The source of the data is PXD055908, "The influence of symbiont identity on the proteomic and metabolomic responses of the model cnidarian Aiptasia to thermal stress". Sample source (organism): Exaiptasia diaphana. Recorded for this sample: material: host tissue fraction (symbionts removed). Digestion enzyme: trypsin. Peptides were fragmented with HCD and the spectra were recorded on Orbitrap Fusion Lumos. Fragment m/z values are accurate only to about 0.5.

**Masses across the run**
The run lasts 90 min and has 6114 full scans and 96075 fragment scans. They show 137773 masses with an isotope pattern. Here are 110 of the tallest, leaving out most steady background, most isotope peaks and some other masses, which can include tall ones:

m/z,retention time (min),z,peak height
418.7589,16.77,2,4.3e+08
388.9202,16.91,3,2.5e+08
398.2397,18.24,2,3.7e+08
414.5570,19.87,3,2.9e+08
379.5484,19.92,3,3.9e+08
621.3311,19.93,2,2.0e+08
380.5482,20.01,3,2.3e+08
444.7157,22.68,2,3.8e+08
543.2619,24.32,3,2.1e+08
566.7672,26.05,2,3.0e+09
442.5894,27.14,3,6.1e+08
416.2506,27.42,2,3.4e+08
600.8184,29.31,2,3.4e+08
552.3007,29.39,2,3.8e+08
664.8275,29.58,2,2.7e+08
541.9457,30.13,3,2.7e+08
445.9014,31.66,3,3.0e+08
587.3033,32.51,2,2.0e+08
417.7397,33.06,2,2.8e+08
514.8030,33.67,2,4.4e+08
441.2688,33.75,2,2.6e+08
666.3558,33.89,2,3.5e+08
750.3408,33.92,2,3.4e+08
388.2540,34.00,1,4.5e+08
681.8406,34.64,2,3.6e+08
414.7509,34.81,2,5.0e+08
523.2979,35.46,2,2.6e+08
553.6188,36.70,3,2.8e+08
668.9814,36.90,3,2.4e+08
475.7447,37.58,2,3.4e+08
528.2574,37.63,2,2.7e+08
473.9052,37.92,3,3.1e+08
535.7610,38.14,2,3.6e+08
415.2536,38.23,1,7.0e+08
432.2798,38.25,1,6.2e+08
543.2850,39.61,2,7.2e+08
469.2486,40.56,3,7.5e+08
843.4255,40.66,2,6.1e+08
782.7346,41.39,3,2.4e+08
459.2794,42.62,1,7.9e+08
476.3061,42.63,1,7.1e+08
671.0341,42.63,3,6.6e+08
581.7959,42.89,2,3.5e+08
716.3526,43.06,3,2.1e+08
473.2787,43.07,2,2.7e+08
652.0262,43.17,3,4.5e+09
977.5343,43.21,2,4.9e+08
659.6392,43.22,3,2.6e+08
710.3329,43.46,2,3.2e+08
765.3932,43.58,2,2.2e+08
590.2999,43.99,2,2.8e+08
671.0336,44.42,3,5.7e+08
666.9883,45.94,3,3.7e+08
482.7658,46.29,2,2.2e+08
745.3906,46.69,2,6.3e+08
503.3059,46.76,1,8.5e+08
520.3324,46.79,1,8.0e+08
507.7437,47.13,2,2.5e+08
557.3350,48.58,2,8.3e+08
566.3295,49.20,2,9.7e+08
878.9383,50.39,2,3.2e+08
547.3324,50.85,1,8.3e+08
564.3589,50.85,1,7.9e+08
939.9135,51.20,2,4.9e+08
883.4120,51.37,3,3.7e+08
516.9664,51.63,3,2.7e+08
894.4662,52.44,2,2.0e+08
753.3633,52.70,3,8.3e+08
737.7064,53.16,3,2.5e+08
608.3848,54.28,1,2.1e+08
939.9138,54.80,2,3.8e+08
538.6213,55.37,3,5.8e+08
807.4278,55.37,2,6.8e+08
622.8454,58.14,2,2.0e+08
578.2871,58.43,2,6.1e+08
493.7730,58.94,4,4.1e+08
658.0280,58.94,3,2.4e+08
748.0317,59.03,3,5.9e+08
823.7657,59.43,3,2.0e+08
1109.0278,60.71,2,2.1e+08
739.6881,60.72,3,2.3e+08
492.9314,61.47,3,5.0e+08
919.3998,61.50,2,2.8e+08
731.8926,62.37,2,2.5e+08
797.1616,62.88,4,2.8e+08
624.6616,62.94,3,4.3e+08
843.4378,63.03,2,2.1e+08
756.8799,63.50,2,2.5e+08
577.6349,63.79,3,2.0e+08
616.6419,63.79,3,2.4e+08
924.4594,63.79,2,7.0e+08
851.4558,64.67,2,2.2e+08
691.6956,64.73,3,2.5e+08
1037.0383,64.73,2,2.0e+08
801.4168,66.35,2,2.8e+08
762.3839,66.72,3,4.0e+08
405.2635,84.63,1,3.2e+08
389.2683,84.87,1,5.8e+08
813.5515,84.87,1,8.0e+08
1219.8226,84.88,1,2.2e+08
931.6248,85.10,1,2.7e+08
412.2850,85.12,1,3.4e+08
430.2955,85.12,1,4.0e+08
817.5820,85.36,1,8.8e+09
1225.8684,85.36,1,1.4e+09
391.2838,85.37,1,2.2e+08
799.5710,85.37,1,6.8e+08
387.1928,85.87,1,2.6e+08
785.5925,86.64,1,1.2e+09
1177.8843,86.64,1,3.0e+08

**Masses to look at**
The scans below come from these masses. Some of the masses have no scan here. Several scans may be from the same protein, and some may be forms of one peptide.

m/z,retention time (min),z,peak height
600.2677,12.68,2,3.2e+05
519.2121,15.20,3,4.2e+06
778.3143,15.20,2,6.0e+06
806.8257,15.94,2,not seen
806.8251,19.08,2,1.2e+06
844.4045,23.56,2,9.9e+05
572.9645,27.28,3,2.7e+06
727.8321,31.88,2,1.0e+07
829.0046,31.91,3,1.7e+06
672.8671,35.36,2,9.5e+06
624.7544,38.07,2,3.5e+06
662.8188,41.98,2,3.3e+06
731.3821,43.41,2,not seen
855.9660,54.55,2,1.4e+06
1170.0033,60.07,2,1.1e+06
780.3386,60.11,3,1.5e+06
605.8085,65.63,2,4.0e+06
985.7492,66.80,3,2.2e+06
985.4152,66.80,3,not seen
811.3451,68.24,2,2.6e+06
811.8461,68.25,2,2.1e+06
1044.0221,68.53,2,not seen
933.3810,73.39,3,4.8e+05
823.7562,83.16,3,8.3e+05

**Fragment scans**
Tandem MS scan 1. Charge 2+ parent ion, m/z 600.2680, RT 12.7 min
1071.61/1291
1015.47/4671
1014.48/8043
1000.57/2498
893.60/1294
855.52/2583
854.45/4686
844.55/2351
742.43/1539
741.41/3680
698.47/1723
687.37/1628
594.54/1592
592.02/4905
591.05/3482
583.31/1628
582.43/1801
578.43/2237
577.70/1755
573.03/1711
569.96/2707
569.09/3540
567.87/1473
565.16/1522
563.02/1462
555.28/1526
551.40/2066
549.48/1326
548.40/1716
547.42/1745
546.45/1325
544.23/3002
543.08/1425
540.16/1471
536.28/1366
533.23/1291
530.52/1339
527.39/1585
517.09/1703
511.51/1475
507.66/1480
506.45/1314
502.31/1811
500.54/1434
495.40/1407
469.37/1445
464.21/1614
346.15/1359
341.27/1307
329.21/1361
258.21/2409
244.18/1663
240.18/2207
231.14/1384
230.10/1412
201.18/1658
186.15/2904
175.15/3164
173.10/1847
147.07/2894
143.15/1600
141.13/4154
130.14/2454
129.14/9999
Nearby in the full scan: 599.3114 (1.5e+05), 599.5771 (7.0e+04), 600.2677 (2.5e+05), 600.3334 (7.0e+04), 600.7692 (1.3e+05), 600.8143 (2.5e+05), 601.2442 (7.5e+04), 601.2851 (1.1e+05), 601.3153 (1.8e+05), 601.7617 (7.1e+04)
Candidate peptides:
#1 [+57.0215]-KC[+57.0215]LYNC[+57.0215]ER, probability 0.75
#2 K[+57.0215]C[+57.0215]LYNC[+57.0215]ER, probability 0.15
Too few site-determining ions to place the modification firmly.
Source protein: Uncharacterized protein (A0A913XE27)
Annotation, taking the likeliest candidate:
* 175.15 = y1
* 464.21 = y3
* 578.43 = y4
* 741.41 = y5
* 854.45 = y6
* 1014.48 = y7
* 186.15 = b1
* 346.15 = b2
* 329.21 = b2-NH3
* 591.05 = parent-H2O++
* 742.43 = y5 isotope
* 855.52 = y6 isotope
* 1015.47 = y7 isotope

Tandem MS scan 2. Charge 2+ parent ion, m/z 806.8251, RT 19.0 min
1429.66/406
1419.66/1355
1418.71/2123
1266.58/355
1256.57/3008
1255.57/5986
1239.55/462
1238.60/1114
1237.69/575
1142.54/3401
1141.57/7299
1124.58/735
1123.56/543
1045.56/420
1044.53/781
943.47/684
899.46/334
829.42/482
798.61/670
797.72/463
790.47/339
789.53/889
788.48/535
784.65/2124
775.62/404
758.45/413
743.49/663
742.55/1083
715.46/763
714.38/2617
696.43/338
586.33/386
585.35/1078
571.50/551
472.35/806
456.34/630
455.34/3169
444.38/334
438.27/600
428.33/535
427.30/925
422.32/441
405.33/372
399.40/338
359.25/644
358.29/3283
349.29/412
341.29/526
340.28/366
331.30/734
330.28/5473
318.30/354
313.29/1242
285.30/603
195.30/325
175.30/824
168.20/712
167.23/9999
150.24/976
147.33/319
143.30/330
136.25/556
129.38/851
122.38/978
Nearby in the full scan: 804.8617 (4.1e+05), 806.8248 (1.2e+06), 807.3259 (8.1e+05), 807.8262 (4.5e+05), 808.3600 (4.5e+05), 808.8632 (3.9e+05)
Candidate peptides:
#1 [+57.0215]-HYNPTNDEYSC[+57.0215]R, probability 0.50
#2 H[+57.0215]YNPTNDEYSC[+57.0215]R, probability 0.40
Too few site-determining ions to place the modification firmly.
Source protein: Uncharacterized protein (A0A913XE27)
Annotation, taking the likeliest candidate:
* 175.30 = y1
* 422.32 = y3
* 585.35 = y4
* 714.38 = y5
* 829.42 = y6
* 943.47 = y7
* 1044.53 = y8
* 1141.57 = y9
* 571.50 = y9++
* 1255.57 = y10
* 1418.71 = y11
* 195.30 = b1
* 358.29 = b2
* 472.35 = b3
* 784.65 = b6
* 899.46 = b7
* 318.30 = y2-NH3
* 405.33 = y3-NH3
* 696.43 = y5-H2O
* 1123.56 = y9-H2O
* 1124.58 = y9-NH3
* 1237.69 = y10-H2O
* 1238.60 = y10-NH3
* 340.28 = b2-H2O
* 341.29 = b2-NH3
* 455.34 = b3-NH3
* 167.23 = a1
* 330.28 = a2
* 444.38 = a3
* 136.25 = Y immonium
* 359.25 = b2 isotope
* 456.34 = b3-NH3 isotope
* 586.33 = y4 isotope
* 715.46 = y5 isotope
* 1045.56 = y8 isotope
* 1142.54 = y9 isotope
* 1239.55 = y10-NH3 isotope
* 1256.57 = y10 isotope
* 1419.66 = y11 isotope

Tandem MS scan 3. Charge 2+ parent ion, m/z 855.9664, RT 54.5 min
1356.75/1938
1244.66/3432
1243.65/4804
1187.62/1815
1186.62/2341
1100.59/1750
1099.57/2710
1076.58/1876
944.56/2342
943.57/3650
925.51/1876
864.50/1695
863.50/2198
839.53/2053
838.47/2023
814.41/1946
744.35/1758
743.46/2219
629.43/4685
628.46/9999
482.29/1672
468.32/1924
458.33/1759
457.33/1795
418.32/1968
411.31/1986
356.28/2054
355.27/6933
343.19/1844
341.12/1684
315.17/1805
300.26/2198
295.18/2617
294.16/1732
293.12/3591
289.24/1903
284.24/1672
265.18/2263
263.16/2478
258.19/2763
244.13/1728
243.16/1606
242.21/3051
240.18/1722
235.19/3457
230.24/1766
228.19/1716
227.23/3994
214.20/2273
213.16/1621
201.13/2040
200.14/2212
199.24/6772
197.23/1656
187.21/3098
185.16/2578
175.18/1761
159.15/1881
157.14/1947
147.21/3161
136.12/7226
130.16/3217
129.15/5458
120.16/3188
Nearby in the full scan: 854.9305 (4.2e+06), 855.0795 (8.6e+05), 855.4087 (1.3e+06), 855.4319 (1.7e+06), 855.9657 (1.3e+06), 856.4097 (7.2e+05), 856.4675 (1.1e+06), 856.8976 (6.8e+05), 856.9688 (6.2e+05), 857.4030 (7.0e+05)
Candidate peptides:
#1 LLQLGSGVEADPIEAAK, probability 0.99
Source protein: Uncharacterized protein (A0A913WYU5)
Annotation:
* 147.21 = y1
* 289.24 = y3
* 418.32 = y4
* 628.46 = y6
* 743.46 = y7
* 814.41 = y8
* 943.57 = y9
* 1099.57 = y11
* 1186.62 = y12
* 1243.65 = y13
* 1356.75 = y14
* 227.23 = b2
* 355.27 = b3
* 468.32 = b4
* 129.15 = y1-H2O
* 925.51 = y9-H2O
* 199.24 = a2
* 356.28 = b3 isotope
* 629.43 = y6 isotope
* 944.56 = y9 isotope
* 1100.59 = y11 isotope
* 1187.62 = y12 isotope
* 1244.66 = y13 isotope

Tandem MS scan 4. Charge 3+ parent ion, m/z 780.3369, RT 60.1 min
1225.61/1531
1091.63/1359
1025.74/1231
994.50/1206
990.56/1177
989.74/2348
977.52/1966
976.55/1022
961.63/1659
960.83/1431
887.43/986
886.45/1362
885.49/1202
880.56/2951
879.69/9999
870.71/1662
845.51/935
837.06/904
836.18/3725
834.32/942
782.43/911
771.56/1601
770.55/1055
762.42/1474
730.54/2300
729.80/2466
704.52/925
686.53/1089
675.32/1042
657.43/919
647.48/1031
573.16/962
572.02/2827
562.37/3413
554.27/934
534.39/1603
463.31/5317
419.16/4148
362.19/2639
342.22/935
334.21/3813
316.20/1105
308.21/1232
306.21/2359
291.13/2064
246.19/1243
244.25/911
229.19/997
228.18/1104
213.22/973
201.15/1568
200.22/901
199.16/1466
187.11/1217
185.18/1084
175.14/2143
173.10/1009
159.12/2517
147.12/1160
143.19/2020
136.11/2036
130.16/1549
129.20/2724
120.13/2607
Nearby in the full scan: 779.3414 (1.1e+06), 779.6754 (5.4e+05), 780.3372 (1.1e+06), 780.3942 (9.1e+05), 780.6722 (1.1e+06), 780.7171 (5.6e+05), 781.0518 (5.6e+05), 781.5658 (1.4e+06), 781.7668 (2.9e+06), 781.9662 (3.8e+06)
Candidate peptides:
#1 C[+39.9949]M[+15.9949]AGYSLVSNDNRFYC[+57.0215]LNR, probability 0.90
Source protein: Uncharacterized protein (A0A913XE27)
Annotation:
* 175.14 = y1
* 562.37 = y4
* 572.02 = y8++
* 686.53 = y10++
* 729.80 = y11++
* 836.18 = y13++
* 879.69 = y14++
* 989.74 = y16++
* 291.13 = b2
* 362.19 = b3
* 419.16 = b4
* 782.43 = b7
* 770.55 = y12-H2O++
* 647.48 = b12-H2O++
* 334.21 = a3
* 554.27 = a5
* 120.13 = F immonium
* 136.11 = Y immonium

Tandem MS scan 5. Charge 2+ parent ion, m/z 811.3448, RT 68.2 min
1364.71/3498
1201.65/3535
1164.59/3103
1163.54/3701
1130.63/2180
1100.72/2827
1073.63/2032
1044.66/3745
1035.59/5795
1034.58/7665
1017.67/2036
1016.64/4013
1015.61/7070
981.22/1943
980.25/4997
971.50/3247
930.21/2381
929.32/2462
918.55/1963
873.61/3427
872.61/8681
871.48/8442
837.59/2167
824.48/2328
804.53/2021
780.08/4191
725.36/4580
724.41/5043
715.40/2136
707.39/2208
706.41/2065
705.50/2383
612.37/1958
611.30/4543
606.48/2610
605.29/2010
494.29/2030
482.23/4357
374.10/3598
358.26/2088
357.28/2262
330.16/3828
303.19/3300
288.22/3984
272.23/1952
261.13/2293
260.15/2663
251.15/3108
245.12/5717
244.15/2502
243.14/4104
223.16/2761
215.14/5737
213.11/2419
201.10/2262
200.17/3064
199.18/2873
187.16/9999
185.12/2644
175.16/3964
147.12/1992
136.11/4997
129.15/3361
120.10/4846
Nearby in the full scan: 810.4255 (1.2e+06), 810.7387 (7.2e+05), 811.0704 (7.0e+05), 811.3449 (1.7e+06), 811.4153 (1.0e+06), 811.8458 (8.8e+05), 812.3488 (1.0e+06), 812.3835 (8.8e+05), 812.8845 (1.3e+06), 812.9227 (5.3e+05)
Candidate peptides:
#1 DVDEEYFLEC[+57.0215]FR, probability 0.99
Source protein: EF-hand domain-containing protein (A0A913X8R3)
Annotation:
* 175.16 = y1
* 482.23 = y3
* 611.30 = y4
* 724.41 = y5
* 871.48 = y6
* 1034.58 = y7
* 1163.54 = y8
* 215.14 = b2
* 330.16 = b3
* 707.39 = y5-NH3
* 187.16 = a2
* 120.10 = F immonium
* 136.11 = Y immonium
* 612.37 = y4 isotope
* 1035.59 = y7 isotope
* 1164.59 = y8 isotope

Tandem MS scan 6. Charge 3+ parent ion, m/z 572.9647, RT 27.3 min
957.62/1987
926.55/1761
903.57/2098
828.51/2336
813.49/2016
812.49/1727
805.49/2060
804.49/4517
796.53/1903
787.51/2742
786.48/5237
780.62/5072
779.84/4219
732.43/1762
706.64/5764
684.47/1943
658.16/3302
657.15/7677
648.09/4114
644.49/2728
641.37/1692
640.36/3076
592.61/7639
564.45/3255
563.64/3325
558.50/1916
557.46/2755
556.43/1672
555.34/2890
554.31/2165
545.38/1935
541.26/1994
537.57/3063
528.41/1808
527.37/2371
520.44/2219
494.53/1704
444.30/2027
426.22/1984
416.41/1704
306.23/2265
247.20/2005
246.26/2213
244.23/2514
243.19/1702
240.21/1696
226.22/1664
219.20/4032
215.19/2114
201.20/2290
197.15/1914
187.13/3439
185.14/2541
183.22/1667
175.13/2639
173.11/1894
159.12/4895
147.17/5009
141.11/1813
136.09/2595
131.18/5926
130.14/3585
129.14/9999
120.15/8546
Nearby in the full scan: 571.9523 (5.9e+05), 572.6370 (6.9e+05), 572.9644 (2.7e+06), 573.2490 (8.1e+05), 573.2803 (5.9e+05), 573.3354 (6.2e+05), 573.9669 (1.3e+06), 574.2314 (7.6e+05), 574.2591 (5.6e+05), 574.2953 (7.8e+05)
Candidate peptides:
#1 SAFVEGPDKPTNEVVK, probability 0.99
Source protein: Uncharacterized protein (A0A913X344)
Annotation:
* 147.17 = y1
* 246.26 = y2
* 786.48 = y7
* 563.64 = y10++
* 592.61 = y11++
* 657.15 = y12++
* 706.64 = y13++
* 779.84 = y14++
* 520.44 = y14+++
* 159.12 = b2
* 306.23 = b3
* 129.14 = y1-H2O
* 141.11 = b2-H2O
* 131.18 = a2
* 120.15 = F immonium
* 787.51 = y7 isotope

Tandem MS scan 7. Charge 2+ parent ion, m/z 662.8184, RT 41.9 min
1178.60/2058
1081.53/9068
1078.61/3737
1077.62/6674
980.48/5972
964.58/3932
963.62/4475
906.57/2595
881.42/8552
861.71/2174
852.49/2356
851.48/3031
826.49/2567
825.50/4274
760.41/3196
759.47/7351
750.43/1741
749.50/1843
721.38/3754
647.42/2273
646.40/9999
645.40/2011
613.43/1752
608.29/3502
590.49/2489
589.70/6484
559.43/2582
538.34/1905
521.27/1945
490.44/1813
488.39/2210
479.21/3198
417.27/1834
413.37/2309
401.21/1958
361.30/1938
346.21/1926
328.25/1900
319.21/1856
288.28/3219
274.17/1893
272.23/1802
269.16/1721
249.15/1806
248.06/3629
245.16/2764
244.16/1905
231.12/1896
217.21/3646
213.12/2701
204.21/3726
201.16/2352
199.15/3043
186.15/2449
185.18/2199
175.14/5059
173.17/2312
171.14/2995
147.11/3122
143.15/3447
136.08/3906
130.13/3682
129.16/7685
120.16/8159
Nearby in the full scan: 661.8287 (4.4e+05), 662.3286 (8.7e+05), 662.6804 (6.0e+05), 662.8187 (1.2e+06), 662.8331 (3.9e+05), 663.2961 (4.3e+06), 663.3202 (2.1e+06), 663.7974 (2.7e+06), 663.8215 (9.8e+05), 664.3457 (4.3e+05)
Candidate peptides:
#1 SC[+57.0215]NGFISAAELR, probability 0.99
Source protein: EF-hand domain-containing protein (A0A913X8R3)
Annotation:
* 175.14 = y1
* 288.28 = y2
* 417.27 = y3
* 488.39 = y4
* 559.43 = y5
* 646.40 = y6
* 759.47 = y7
* 906.57 = y8
* 963.62 = y9
* 1077.62 = y10
* 248.06 = b2
* 231.12 = b2-NH3
* 401.21 = b4-H2O
* 538.34 = a5
* 120.16 = F immonium
* 647.42 = y6 isotope
* 760.41 = y7 isotope
* 1078.61 = y10 isotope

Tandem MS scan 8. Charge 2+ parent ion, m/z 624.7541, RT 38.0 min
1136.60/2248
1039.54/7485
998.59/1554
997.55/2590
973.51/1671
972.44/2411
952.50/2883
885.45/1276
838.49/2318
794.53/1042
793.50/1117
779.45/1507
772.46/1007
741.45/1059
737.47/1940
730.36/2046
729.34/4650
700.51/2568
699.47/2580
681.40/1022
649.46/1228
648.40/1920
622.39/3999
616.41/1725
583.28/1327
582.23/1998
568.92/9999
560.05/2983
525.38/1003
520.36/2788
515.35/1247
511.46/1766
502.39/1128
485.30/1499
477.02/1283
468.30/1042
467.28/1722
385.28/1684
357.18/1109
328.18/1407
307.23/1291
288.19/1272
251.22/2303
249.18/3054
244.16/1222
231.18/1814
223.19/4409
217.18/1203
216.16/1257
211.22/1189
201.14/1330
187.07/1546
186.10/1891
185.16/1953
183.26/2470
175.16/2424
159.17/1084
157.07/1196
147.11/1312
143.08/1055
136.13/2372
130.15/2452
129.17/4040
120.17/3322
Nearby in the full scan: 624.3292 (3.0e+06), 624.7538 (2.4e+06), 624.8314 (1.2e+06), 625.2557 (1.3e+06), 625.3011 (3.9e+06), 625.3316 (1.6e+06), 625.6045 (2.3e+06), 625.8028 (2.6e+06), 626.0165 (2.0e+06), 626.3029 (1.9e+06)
Candidate peptides:
#1 EFSGVFDC[+57.0215]C[+57.0215]K, probability 0.99
Source protein: Uncharacterized protein (A0A913X5I1)
Annotation:
* 147.11 = y1
* 307.23 = y2
* 467.28 = y3
* 582.23 = y4
* 729.34 = y5
* 885.45 = y7
* 972.44 = y8
* 520.36 = b5
* 129.17 = y1-H2O
* 502.39 = b5-H2O
* 249.18 = a2
* 120.17 = F immonium
* 730.36 = y5 isotope
* 973.51 = y8 isotope

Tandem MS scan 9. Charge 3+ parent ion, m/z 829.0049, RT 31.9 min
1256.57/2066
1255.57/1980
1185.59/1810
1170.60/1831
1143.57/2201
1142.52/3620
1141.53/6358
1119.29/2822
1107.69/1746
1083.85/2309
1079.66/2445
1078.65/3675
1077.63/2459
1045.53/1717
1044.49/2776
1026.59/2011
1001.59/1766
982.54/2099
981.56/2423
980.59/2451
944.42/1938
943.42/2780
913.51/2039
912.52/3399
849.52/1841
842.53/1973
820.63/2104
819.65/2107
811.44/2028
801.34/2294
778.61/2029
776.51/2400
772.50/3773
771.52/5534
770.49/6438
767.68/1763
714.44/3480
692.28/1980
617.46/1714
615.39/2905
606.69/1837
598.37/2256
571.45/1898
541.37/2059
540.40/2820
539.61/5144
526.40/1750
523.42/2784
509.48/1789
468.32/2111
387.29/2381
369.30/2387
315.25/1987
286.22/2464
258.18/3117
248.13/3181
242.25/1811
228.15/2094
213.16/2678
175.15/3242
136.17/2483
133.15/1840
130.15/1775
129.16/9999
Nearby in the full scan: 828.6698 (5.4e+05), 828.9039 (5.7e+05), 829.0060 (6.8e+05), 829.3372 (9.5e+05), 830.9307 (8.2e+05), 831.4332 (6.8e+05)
Candidate peptides:
#1 SC[+57.0215]ADGFYKHYNPTNDEYSC[+57.0215]R isolated at M+1, probability 0.98
Source protein: Uncharacterized protein (A0A913XE27)
Annotation:
* 175.15 = y1
* 714.44 = y5
* 943.42 = y7
* 1044.49 = y8
* 1141.53 = y9
* 571.45 = y9++
* 1255.57 = y10
* 778.61 = y12++
* 842.53 = y13++
* 1083.85 = y17++
* 1119.29 = y18++
* 248.13 = b2
* 801.34 = b7
* 615.39 = b10++
* 136.17 = Y immonium
* 944.42 = y7 isotope
* 1045.53 = y8 isotope
* 1142.52 = y9 isotope

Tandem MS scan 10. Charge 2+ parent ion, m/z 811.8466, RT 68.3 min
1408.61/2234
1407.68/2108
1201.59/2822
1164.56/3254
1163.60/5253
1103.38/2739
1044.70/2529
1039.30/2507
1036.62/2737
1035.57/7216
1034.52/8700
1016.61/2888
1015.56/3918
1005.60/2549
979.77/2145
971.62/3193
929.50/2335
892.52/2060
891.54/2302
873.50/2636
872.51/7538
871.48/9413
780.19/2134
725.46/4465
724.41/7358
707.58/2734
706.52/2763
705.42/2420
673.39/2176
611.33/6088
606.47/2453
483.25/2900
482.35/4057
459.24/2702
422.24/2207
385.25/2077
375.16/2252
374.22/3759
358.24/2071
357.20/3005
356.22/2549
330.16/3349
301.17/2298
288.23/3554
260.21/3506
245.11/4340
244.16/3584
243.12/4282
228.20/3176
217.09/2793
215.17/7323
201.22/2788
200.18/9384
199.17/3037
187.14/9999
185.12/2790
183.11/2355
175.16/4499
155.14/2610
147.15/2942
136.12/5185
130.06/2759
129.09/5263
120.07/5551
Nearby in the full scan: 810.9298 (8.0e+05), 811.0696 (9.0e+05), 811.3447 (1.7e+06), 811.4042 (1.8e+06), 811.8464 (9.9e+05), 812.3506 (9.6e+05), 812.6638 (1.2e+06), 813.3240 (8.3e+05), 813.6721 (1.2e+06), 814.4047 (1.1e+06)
Candidate peptides:
#1 DVDEEYFLEC[+57.0215]FR isolated at M+1, probability 0.99
Source protein: EF-hand domain-containing protein (A0A913X8R3)
Annotation:
* 175.16 = y1
* 482.35 = y3
* 611.33 = y4
* 724.41 = y5
* 871.48 = y6
* 1034.52 = y7
* 1163.60 = y8
* 1407.68 = y10
* 215.17 = b2
* 330.16 = b3
* 459.24 = b4
* 187.14 = a2
* 120.07 = F immonium
* 136.12 = Y immonium
* 725.46 = y5 isotope
* 1035.57 = y7 isotope
* 1164.56 = y8 isotope
* 1408.61 = y10 isotope

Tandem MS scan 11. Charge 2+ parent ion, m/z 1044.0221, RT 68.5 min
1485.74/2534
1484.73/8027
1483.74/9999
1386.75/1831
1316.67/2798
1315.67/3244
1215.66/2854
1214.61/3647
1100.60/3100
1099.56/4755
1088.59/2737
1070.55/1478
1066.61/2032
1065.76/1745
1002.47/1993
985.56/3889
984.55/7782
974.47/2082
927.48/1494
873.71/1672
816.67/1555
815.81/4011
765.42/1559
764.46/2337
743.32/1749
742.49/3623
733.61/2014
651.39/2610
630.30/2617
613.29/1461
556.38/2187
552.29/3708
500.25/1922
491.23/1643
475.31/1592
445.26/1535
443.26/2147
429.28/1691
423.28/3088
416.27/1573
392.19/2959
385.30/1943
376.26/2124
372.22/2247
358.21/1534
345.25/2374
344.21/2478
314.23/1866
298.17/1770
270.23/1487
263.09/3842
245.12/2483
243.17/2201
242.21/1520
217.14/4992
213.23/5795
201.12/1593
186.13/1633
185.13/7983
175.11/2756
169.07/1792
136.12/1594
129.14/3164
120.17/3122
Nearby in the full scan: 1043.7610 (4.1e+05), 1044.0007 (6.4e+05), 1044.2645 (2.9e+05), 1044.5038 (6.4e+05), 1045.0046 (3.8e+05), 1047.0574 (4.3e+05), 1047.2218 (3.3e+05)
Candidate peptides:
#1 ALLEEVESELGETDNLKPT, probability 0.90
Source protein: Uncharacterized protein (A0A913WYU5)
Annotation:
* 120.17 = y1
* 217.14 = y2
* 974.47 = y9
* 185.13 = b2
* 298.17 = b3
* 556.38 = b5
* 984.55 = b18++
* 1070.55 = y10-NH3
* 270.23 = a3

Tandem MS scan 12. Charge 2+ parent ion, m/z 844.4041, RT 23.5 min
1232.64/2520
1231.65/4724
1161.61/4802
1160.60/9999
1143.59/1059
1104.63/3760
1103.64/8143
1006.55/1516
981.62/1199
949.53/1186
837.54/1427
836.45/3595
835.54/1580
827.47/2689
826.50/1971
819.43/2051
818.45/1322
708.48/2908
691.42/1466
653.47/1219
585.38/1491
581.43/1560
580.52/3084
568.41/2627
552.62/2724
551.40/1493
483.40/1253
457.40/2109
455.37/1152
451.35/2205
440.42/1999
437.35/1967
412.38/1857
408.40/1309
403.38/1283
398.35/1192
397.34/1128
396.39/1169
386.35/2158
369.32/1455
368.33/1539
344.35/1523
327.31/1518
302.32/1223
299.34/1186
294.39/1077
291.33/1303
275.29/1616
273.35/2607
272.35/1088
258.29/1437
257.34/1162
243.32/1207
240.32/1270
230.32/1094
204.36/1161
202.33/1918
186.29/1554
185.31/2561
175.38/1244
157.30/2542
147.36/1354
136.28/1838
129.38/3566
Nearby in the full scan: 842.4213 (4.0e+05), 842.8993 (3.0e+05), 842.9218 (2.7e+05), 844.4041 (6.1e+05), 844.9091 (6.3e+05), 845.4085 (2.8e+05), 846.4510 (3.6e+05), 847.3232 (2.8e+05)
Candidate peptides:
#1 ALSNAAGPGLQQEC[+57.0215]SGK, probability 0.99
Source protein: Poly [ADP-ribose] polymerase (A0A913YFI5)
Annotation:
* 147.36 = y1
* 204.36 = y2
* 291.33 = y3
* 451.35 = y4
* 580.52 = y5
* 708.48 = y6
* 836.45 = y7
* 949.53 = y8
* 1006.55 = y9
* 1103.64 = y10
* 552.62 = y10++
* 1160.60 = y11
* 1231.65 = y12
* 185.31 = b2
* 272.35 = b3
* 386.35 = b4
* 457.40 = b5
* 585.38 = b7
* 129.38 = y1-H2O
* 691.42 = y6-NH3
* 818.45 = y7-H2O
* 819.43 = y7-NH3
* 368.33 = b4-H2O
* 440.42 = b5-NH3
* 568.41 = b7-NH3
* 157.30 = a2
* 581.43 = y5 isotope
* 837.54 = y7 isotope
* 1104.63 = y10 isotope
* 1161.61 = y11 isotope
* 1232.64 = y12 isotope

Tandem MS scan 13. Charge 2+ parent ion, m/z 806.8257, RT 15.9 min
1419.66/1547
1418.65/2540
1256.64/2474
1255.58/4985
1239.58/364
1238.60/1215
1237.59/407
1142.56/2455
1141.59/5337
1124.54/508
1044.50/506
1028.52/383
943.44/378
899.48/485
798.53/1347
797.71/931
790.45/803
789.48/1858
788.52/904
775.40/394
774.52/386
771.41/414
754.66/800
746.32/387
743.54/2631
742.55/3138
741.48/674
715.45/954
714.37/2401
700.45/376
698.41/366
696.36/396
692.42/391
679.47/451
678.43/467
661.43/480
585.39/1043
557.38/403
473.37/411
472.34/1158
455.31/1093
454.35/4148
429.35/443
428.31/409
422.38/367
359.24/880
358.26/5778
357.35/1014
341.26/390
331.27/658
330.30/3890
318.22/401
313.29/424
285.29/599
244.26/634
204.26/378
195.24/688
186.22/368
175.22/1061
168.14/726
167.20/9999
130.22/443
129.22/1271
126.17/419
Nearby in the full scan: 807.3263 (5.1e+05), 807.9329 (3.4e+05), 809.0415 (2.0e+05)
Candidate peptides:
#1 H[+57.0215]YNPTNDEYSC[+57.0215]R, probability 0.55
#2 [+57.0215]-HYNPTNDEYSC[+57.0215]R, probability 0.30
Too few site-determining ions to place the modification firmly.
Source protein: Uncharacterized protein (A0A913XE27)
Annotation, taking the likeliest candidate:
* 175.22 = y1
* 422.38 = y3
* 585.39 = y4
* 714.37 = y5
* 943.44 = y7
* 1044.50 = y8
* 1141.59 = y9
* 1255.58 = y10
* 1418.65 = y11
* 358.26 = b2
* 472.34 = b3
* 899.48 = b7
* 1028.52 = b8
* 318.22 = y2-NH3
* 696.36 = y5-H2O
* 1124.54 = y9-NH3
* 1237.59 = y10-H2O
* 1238.60 = y10-NH3
* 341.26 = b2-NH3
* 454.35 = b3-H2O
* 167.20 = a1
* 330.30 = a2
* 797.71 = parent-H2O++
* 359.24 = b2 isotope
* 473.37 = b3 isotope
* 715.45 = y5 isotope
* 1142.56 = y9 isotope
* 1239.58 = y10-NH3 isotope
* 1256.64 = y10 isotope
* 1419.66 = y11 isotope

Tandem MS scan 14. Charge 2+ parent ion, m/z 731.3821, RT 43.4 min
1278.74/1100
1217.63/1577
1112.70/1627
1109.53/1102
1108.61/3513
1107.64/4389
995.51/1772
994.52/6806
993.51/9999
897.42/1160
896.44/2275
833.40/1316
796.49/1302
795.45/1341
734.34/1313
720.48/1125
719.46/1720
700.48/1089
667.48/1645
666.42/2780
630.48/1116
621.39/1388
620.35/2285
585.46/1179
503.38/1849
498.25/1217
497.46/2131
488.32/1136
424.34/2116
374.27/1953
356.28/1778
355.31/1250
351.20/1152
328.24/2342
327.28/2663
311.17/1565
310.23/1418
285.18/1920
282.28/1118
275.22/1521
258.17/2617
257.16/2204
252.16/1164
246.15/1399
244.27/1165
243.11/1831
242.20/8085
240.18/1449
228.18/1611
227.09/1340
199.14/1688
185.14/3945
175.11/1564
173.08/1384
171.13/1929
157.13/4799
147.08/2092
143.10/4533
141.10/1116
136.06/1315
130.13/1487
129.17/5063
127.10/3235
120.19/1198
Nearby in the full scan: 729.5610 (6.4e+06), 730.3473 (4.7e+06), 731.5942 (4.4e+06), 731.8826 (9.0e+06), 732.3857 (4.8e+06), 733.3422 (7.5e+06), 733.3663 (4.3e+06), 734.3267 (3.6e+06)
Candidate peptides:
#1 ALGINPTEYEVQK, probability 0.99
Source protein: EF-hand domain-containing protein (A0A913X8R3)
Annotation:
* 147.08 = y1
* 275.22 = y2
* 374.27 = y3
* 503.38 = y4
* 666.42 = y5
* 795.45 = y6
* 896.44 = y7
* 993.51 = y8
* 497.46 = y8++
* 1107.64 = y9
* 185.14 = b2
* 242.20 = b3
* 355.31 = b4
* 129.17 = y1-H2O
* 257.16 = y2-H2O
* 258.17 = y2-NH3
* 356.28 = y3-H2O
* 157.13 = a2
* 327.28 = a4
* 136.06 = Y immonium
* 897.42 = y7 isotope
* 994.52 = y8 isotope
* 1108.61 = y9 isotope

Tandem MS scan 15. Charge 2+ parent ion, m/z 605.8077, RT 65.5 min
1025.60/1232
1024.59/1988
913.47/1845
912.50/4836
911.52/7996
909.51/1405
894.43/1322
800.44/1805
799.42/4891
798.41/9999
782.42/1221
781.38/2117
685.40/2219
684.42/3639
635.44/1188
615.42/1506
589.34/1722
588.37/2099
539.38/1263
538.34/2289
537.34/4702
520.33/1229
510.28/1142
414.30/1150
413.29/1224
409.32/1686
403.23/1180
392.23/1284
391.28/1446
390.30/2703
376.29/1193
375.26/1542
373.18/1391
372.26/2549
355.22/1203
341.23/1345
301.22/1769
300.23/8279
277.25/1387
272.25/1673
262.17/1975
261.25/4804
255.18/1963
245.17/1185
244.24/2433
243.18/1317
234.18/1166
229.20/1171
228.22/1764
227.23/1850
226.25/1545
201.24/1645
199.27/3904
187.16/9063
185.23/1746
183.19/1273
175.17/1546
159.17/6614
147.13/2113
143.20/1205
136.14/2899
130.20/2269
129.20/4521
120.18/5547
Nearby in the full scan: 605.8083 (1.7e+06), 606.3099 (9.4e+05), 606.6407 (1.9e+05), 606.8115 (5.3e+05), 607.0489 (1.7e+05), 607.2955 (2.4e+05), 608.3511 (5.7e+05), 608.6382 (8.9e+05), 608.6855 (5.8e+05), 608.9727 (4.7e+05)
Candidate peptides:
#1 DALLNFFENK, probability 0.99
Source protein: Poly [ADP-ribose] polymerase (A0A913YFI5)
Annotation:
* 147.13 = y1
* 261.25 = y2
* 390.30 = y3
* 537.34 = y4
* 684.42 = y5
* 798.41 = y6
* 911.52 = y7
* 1024.59 = y8
* 187.16 = b2
* 300.23 = b3
* 413.29 = b4
* 129.20 = y1-H2O
* 243.18 = y2-H2O
* 244.24 = y2-NH3
* 372.26 = y3-H2O
* 520.33 = y4-NH3
* 781.38 = y6-NH3
* 510.28 = b5-NH3
* 159.17 = a2
* 272.25 = a3
* 120.18 = F immonium
* 782.42 = y6-NH3 isotope
* 799.42 = y6 isotope
* 912.50 = y7 isotope
* 1025.60 = y8 isotope

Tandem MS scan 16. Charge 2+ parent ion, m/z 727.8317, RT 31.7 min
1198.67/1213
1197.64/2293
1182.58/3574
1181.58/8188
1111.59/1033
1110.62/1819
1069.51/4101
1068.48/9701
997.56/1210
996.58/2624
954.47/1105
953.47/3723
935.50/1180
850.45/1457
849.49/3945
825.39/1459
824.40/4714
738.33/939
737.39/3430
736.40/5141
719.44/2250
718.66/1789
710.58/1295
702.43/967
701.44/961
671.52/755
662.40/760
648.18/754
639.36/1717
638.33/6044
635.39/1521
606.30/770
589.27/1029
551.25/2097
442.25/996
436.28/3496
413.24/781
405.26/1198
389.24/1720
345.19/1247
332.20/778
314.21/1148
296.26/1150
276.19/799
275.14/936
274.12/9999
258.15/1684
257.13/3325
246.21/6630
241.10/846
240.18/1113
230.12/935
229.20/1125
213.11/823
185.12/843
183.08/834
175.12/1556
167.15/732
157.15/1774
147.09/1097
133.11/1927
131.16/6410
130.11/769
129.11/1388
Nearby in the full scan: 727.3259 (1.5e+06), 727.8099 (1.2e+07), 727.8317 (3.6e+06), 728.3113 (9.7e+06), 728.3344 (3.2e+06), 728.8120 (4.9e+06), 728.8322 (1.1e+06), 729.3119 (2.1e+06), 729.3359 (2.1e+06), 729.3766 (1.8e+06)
Candidate peptides:
#1 C[+57.0215]PSNFITTETER, probability 0.99
Source protein: Uncharacterized protein (A0A913XE27)
Annotation:
* 175.12 = y1
* 405.26 = y3
* 635.39 = y5
* 736.40 = y6
* 849.49 = y7
* 996.58 = y8
* 1110.62 = y9
* 1197.64 = y10
* 648.18 = y11++
* 258.15 = b2
* 345.19 = b3
* 606.30 = b5
* 157.15 = y1-H2O
* 240.18 = b2-H2O
* 442.25 = b4-NH3
* 589.27 = b5-NH3
* 701.44 = b6-H2O
* 702.43 = b6-NH3
* 133.11 = a1
* 850.45 = y7 isotope
* 997.56 = y8 isotope
* 1111.59 = y9 isotope
* 1198.67 = y10 isotope

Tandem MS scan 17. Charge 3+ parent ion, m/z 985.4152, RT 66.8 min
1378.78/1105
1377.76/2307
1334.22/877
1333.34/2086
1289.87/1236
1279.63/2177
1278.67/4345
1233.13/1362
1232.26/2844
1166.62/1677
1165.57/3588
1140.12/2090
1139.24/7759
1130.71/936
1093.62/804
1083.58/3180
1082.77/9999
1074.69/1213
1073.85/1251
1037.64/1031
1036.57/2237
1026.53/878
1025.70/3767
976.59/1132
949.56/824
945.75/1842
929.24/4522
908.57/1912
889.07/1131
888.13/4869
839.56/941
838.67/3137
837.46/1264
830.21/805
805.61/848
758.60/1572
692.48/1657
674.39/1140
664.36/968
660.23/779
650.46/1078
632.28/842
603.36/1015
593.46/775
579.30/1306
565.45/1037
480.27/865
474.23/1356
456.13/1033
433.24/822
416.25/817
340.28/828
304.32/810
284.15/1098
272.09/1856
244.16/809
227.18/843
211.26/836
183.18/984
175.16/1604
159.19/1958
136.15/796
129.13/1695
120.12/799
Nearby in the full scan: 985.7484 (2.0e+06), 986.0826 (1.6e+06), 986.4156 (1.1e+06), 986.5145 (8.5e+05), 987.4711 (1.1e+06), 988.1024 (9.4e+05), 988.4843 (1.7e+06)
Candidate peptides:
#1 EC[+57.0215]SDWLNC[+57.0215]DVC[+57.0215]GQGYSLMETAFRR, probability 0.99
Source protein: Uncharacterized protein (A0A913XE27)
Annotation:
* 175.16 = y1
* 650.46 = y5
* 758.60 = y13++
* 838.67 = y14++
* 888.13 = y15++
* 945.75 = y16++
* 1025.70 = y17++
* 1082.77 = y18++
* 1139.24 = y19++
* 1232.26 = y20++
* 1289.87 = y21++
* 1333.34 = y22++
* 632.28 = y5-H2O
* 1093.62 = y9-NH3
* 272.09 = b2-H2O
* 660.23 = b5-H2O
* 120.12 = F immonium
* 136.15 = Y immonium
* 159.19 = W immonium

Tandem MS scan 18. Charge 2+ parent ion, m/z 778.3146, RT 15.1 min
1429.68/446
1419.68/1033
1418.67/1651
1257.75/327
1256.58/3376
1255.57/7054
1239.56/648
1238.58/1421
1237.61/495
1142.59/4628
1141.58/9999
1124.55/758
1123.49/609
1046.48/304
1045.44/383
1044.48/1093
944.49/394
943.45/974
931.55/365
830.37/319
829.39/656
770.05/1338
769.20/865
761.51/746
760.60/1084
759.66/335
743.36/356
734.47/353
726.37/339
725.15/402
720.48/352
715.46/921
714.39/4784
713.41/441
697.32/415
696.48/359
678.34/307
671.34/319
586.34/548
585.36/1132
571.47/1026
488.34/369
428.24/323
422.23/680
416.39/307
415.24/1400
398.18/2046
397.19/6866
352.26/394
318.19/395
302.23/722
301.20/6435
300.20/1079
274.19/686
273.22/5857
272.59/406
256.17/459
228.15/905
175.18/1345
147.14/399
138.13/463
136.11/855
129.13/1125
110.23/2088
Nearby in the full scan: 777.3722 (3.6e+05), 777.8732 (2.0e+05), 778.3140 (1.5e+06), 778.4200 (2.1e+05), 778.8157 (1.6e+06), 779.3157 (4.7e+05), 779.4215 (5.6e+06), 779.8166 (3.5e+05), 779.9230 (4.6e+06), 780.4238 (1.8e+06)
Candidate peptides:
#1 HYNPTNDEYSC[+57.0215]R, probability 0.99
Source protein: Uncharacterized protein (A0A913XE27)
Annotation:
* 175.18 = y1
* 422.23 = y3
* 585.36 = y4
* 714.39 = y5
* 829.39 = y6
* 943.45 = y7
* 1044.48 = y8
* 1141.58 = y9
* 571.47 = y9++
* 1255.57 = y10
* 1418.67 = y11
* 301.20 = b2
* 415.24 = b3
* 318.19 = y2-NH3
* 696.48 = y5-H2O
* 697.32 = y5-NH3
* 1123.49 = y9-H2O
* 1124.55 = y9-NH3
* 1237.61 = y10-H2O
* 1238.58 = y10-NH3
* 397.19 = b3-H2O
* 273.22 = a2
* 769.20 = parent-H2O++
* 136.11 = Y immonium
* 416.39 = b3 isotope
* 586.34 = y4 isotope
* 715.46 = y5 isotope
* 830.37 = y6 isotope
* 944.49 = y7 isotope
* 1045.44 = y8 isotope
* 1142.59 = y9 isotope
* 1239.56 = y10-NH3 isotope
* 1256.58 = y10 isotope
* 1419.68 = y11 isotope

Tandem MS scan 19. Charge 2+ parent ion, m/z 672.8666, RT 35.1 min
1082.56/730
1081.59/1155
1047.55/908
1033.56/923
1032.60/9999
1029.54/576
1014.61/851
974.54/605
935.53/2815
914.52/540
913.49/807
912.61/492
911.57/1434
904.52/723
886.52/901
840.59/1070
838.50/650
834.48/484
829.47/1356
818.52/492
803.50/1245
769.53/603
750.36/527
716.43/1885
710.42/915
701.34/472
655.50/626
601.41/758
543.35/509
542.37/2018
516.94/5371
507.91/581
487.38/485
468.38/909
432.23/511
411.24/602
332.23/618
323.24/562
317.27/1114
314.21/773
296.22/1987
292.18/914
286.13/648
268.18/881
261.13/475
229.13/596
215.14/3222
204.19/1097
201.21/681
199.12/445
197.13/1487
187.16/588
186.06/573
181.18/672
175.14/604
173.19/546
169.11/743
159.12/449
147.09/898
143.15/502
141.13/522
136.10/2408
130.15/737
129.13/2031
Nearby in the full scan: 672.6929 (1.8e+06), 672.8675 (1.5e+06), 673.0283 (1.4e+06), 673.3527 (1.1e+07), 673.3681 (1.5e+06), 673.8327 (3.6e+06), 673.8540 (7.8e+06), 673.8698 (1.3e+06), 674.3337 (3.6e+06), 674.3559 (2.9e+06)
Candidate peptides:
#1 AAYQAANLPIAGGK, probability 0.99
Source protein: Uncharacterized protein (A0A913WT70)
Annotation:
* 147.09 = y1
* 204.19 = y2
* 261.13 = y3
* 332.23 = y4
* 542.37 = y6
* 655.50 = y7
* 769.53 = y8
* 840.59 = y9
* 911.57 = y10
* 143.15 = b2
* 803.50 = b8
* 129.13 = y1-H2O
* 187.16 = y2-NH3
* 314.21 = y4-H2O
* 487.38 = b5-H2O
* 136.10 = Y immonium
* 543.35 = y6 isotope
* 912.61 = y10 isotope

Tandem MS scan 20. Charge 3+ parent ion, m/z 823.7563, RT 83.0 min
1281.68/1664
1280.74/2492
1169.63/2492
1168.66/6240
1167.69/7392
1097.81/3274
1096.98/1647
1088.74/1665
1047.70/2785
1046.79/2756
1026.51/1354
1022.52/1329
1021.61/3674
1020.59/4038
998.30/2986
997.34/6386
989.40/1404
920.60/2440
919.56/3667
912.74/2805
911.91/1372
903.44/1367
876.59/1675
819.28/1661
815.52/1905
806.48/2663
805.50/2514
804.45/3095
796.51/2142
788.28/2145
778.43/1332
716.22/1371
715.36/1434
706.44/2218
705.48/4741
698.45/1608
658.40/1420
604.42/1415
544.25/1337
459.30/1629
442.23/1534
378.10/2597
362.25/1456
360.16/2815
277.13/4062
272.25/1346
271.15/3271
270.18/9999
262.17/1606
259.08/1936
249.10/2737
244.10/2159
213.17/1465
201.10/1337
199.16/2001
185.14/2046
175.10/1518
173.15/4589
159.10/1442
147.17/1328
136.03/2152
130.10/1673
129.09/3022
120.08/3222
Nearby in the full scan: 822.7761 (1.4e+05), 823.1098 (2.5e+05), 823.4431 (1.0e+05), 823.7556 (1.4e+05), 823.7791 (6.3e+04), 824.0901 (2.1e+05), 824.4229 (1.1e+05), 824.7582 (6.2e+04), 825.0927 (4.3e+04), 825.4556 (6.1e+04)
Candidate peptides:
#1 M[+15.9949]ETVGLADIDKIFTDVTTTLNR, probability 0.99
Source protein: Uncharacterized protein (A0A913X5I1)
Annotation:
* 175.10 = y1
* 604.42 = y5
* 705.48 = y6
* 804.45 = y7
* 919.56 = y8
* 1020.59 = y9
* 1167.69 = y10
* 1280.74 = y11
* 819.28 = y14++
* 876.59 = y15++
* 911.91 = y16++
* 997.34 = y18++
* 1046.79 = y19++
* 277.13 = b2
* 378.10 = b3
* 259.08 = b2-H2O
* 360.16 = b3-H2O
* 459.30 = b4-H2O
* 249.10 = a2
* 120.08 = F immonium
* 706.44 = y6 isotope
* 920.60 = y8 isotope
* 1168.66 = y10 isotope
* 1281.68 = y11 isotope

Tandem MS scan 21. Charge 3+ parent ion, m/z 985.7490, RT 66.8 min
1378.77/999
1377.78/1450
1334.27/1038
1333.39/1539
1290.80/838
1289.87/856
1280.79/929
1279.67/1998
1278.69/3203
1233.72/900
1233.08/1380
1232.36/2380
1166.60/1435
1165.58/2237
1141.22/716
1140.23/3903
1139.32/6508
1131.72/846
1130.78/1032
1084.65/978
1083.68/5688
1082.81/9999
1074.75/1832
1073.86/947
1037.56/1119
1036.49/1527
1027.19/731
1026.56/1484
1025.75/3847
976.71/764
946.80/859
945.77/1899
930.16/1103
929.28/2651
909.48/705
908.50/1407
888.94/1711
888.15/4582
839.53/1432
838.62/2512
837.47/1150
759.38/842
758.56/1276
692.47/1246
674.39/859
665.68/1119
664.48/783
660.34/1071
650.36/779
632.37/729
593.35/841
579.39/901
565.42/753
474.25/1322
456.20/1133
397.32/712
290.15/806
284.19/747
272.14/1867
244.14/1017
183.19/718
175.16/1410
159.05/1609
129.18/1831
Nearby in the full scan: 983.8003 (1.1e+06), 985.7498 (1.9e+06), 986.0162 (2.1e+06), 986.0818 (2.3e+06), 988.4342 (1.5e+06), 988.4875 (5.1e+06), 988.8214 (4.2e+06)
Candidate peptides:
#1 EC[+57.0215]SDWLNC[+57.0215]DVC[+57.0215]GQGYSLMETAFRR isolated at M+1, probability 0.95
Source protein: Uncharacterized protein (A0A913XE27)
Annotation:
* 175.16 = y1
* 650.36 = y5
* 758.56 = y13++
* 838.62 = y14++
* 888.15 = y15++
* 945.77 = y16++
* 1025.75 = y17++
* 1082.81 = y18++
* 1139.32 = y19++
* 1232.36 = y20++
* 1289.87 = y21++
* 1333.39 = y22++
* 290.15 = b2
* 632.37 = y5-H2O
* 272.14 = b2-H2O
* 474.25 = b4-H2O
* 660.34 = b5-H2O
* 159.05 = W immonium

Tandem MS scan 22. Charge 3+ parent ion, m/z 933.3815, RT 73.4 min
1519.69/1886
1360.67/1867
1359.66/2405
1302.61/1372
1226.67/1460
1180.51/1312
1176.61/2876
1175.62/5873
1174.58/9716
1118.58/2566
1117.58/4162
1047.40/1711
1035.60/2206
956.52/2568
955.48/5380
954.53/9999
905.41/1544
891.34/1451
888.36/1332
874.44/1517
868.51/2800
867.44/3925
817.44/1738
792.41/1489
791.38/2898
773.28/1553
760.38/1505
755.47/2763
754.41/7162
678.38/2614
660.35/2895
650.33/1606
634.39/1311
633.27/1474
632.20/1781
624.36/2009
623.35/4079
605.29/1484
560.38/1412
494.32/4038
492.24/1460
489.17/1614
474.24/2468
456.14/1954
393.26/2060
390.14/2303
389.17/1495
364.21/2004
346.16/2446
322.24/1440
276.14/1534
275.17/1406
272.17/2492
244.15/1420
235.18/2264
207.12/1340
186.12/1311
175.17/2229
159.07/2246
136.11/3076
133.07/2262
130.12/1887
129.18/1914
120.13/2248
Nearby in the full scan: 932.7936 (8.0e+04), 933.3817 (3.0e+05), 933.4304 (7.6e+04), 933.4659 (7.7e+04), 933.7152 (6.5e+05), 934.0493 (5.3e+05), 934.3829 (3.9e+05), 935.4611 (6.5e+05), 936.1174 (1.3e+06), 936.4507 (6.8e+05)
Relative to scan 17, the neutral mass is about 156.10 Da lighter. Recurring here: that scan's y1. Moved by the same mass, divided by the ion's charge: that scan's y5 to 494.32 (y4 here), y14++ to 760.38 (y13++ here).
Candidate peptides:
#1 EC[+57.0215]SDWLNC[+57.0215]DVC[+57.0215]GQGYSLMETAFR, probability 0.99
Source protein: Uncharacterized protein (A0A913XE27)
Annotation:
* 175.17 = y1
* 322.24 = y2
* 393.26 = y3
* 494.32 = y4
* 623.35 = y5
* 754.41 = y6
* 867.44 = y7
* 954.53 = y8
* 1117.58 = y9
* 1174.58 = y10
* 1302.61 = y11
* 1359.66 = y12
* 1519.69 = y13
* 760.38 = y13++
* 492.24 = b4
* 678.38 = b5
* 791.38 = b6
* 905.41 = b7
* 1180.51 = b9
* 605.29 = y5-H2O
* 272.17 = b2-H2O
* 474.24 = b4-H2O
* 773.28 = b6-H2O
* 888.36 = b7-NH3
* 1047.40 = b8-H2O
* 120.13 = F immonium
* 136.11 = Y immonium
* 159.07 = W immonium
* 624.36 = y5 isotope
* 755.47 = y6 isotope
* 792.41 = b6 isotope
* 868.51 = y7 isotope
* 955.48 = y8 isotope
* 1118.58 = y9 isotope
* 1175.62 = y10 isotope
* 1360.67 = y12 isotope

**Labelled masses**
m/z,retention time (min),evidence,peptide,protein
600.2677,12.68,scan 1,[+57.0215]-KC[+57.0215]LYNC[+57.0215]ER (site uncertain),Uncharacterized protein (A0A913XE27)
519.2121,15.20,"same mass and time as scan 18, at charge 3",HYNPTNDEYSC[+57.0215]R,Uncharacterized protein (A0A913XE27)
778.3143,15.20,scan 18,HYNPTNDEYSC[+57.0215]R,Uncharacterized protein (A0A913XE27)
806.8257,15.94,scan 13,H[+57.0215]YNPTNDEYSC[+57.0215]R (site uncertain),Uncharacterized protein (A0A913XE27)
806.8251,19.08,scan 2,[+57.0215]-HYNPTNDEYSC[+57.0215]R (site uncertain),Uncharacterized protein (A0A913XE27)
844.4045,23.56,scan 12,ALSNAAGPGLQQEC[+57.0215]SGK,Poly [ADP-ribose] polymerase (A0A913YFI5)
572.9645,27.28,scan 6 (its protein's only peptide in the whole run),SAFVEGPDKPTNEVVK,Uncharacterized protein (A0A913X344) (rests on one peptide)
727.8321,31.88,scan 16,C[+57.0215]PSNFITTETER,Uncharacterized protein (A0A913XE27)
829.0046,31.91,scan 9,SC[+57.0215]ADGFYKHYNPTNDEYSC[+57.0215]R isolated at M+1,Uncharacterized protein (A0A913XE27)
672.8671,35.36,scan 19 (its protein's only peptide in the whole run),AAYQAANLPIAGGK,Uncharacterized protein (A0A913WT70) (rests on one peptide)
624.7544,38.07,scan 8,EFSGVFDC[+57.0215]C[+57.0215]K,Uncharacterized protein (A0A913X5I1)
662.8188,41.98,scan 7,SC[+57.0215]NGFISAAELR,EF-hand domain-containing protein (A0A913X8R3)
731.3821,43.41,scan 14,ALGINPTEYEVQK,EF-hand domain-containing protein (A0A913X8R3)
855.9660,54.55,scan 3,LLQLGSGVEADPIEAAK,Uncharacterized protein (A0A913WYU5)
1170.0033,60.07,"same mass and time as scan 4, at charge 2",C[+39.9949]M[+15.9949]AGYSLVSNDNRFYC[+57.0215]LNR,Uncharacterized protein (A0A913XE27)
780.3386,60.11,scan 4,C[+39.9949]M[+15.9949]AGYSLVSNDNRFYC[+57.0215]LNR,Uncharacterized protein (A0A913XE27)
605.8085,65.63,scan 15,DALLNFFENK,Poly [ADP-ribose] polymerase (A0A913YFI5)
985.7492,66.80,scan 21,EC[+57.0215]SDWLNC[+57.0215]DVC[+57.0215]GQGYSLMETAFRR isolated at M+1,Uncharacterized protein (A0A913XE27)
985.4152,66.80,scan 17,EC[+57.0215]SDWLNC[+57.0215]DVC[+57.0215]GQGYSLMETAFRR,Uncharacterized protein (A0A913XE27)
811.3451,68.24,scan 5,DVDEEYFLEC[+57.0215]FR,EF-hand domain-containing protein (A0A913X8R3)
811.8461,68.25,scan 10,DVDEEYFLEC[+57.0215]FR isolated at M+1,EF-hand domain-containing protein (A0A913X8R3)
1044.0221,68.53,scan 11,ALLEEVESELGETDNLKPT,Uncharacterized protein (A0A913WYU5)
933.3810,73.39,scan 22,EC[+57.0215]SDWLNC[+57.0215]DVC[+57.0215]GQGYSLMETAFR,Uncharacterized protein (A0A913XE27)
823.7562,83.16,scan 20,M[+15.9949]ETVGLADIDKIFTDVTTTLNR,Uncharacterized protein (A0A913X5I1)

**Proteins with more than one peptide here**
- Scans 1, 2, 4, 9, 13, 16, 17, 18, 21 and 22: 7 peptides of Uncharacterized protein (A0A913XE27). These scans cover residues 60-79, 87-110, 115-126, 181-188 and 198-216 of its 221 residues.
- Scans 3 and 11: 2 peptides of Uncharacterized protein (A0A913WYU5). These scans cover residues 153-169 and 363-381 of its 381 residues.
- Scans 5, 7, 10 and 14: 3 peptides of EF-hand domain-containing protein (A0A913X8R3). These scans cover residues 35-47, 82-93 and 98-109 of its 150 residues.
- Scans 8 and 20: 2 peptides of Uncharacterized protein (A0A913X5I1). These scans cover residues 178-187 and 311-332 of its 580 residues.
- Scans 12 and 15: 2 peptides of Poly [ADP-ribose] polymerase (A0A913YFI5). These scans cover residues 197-206 and 1191-1207 of its 1944 residues.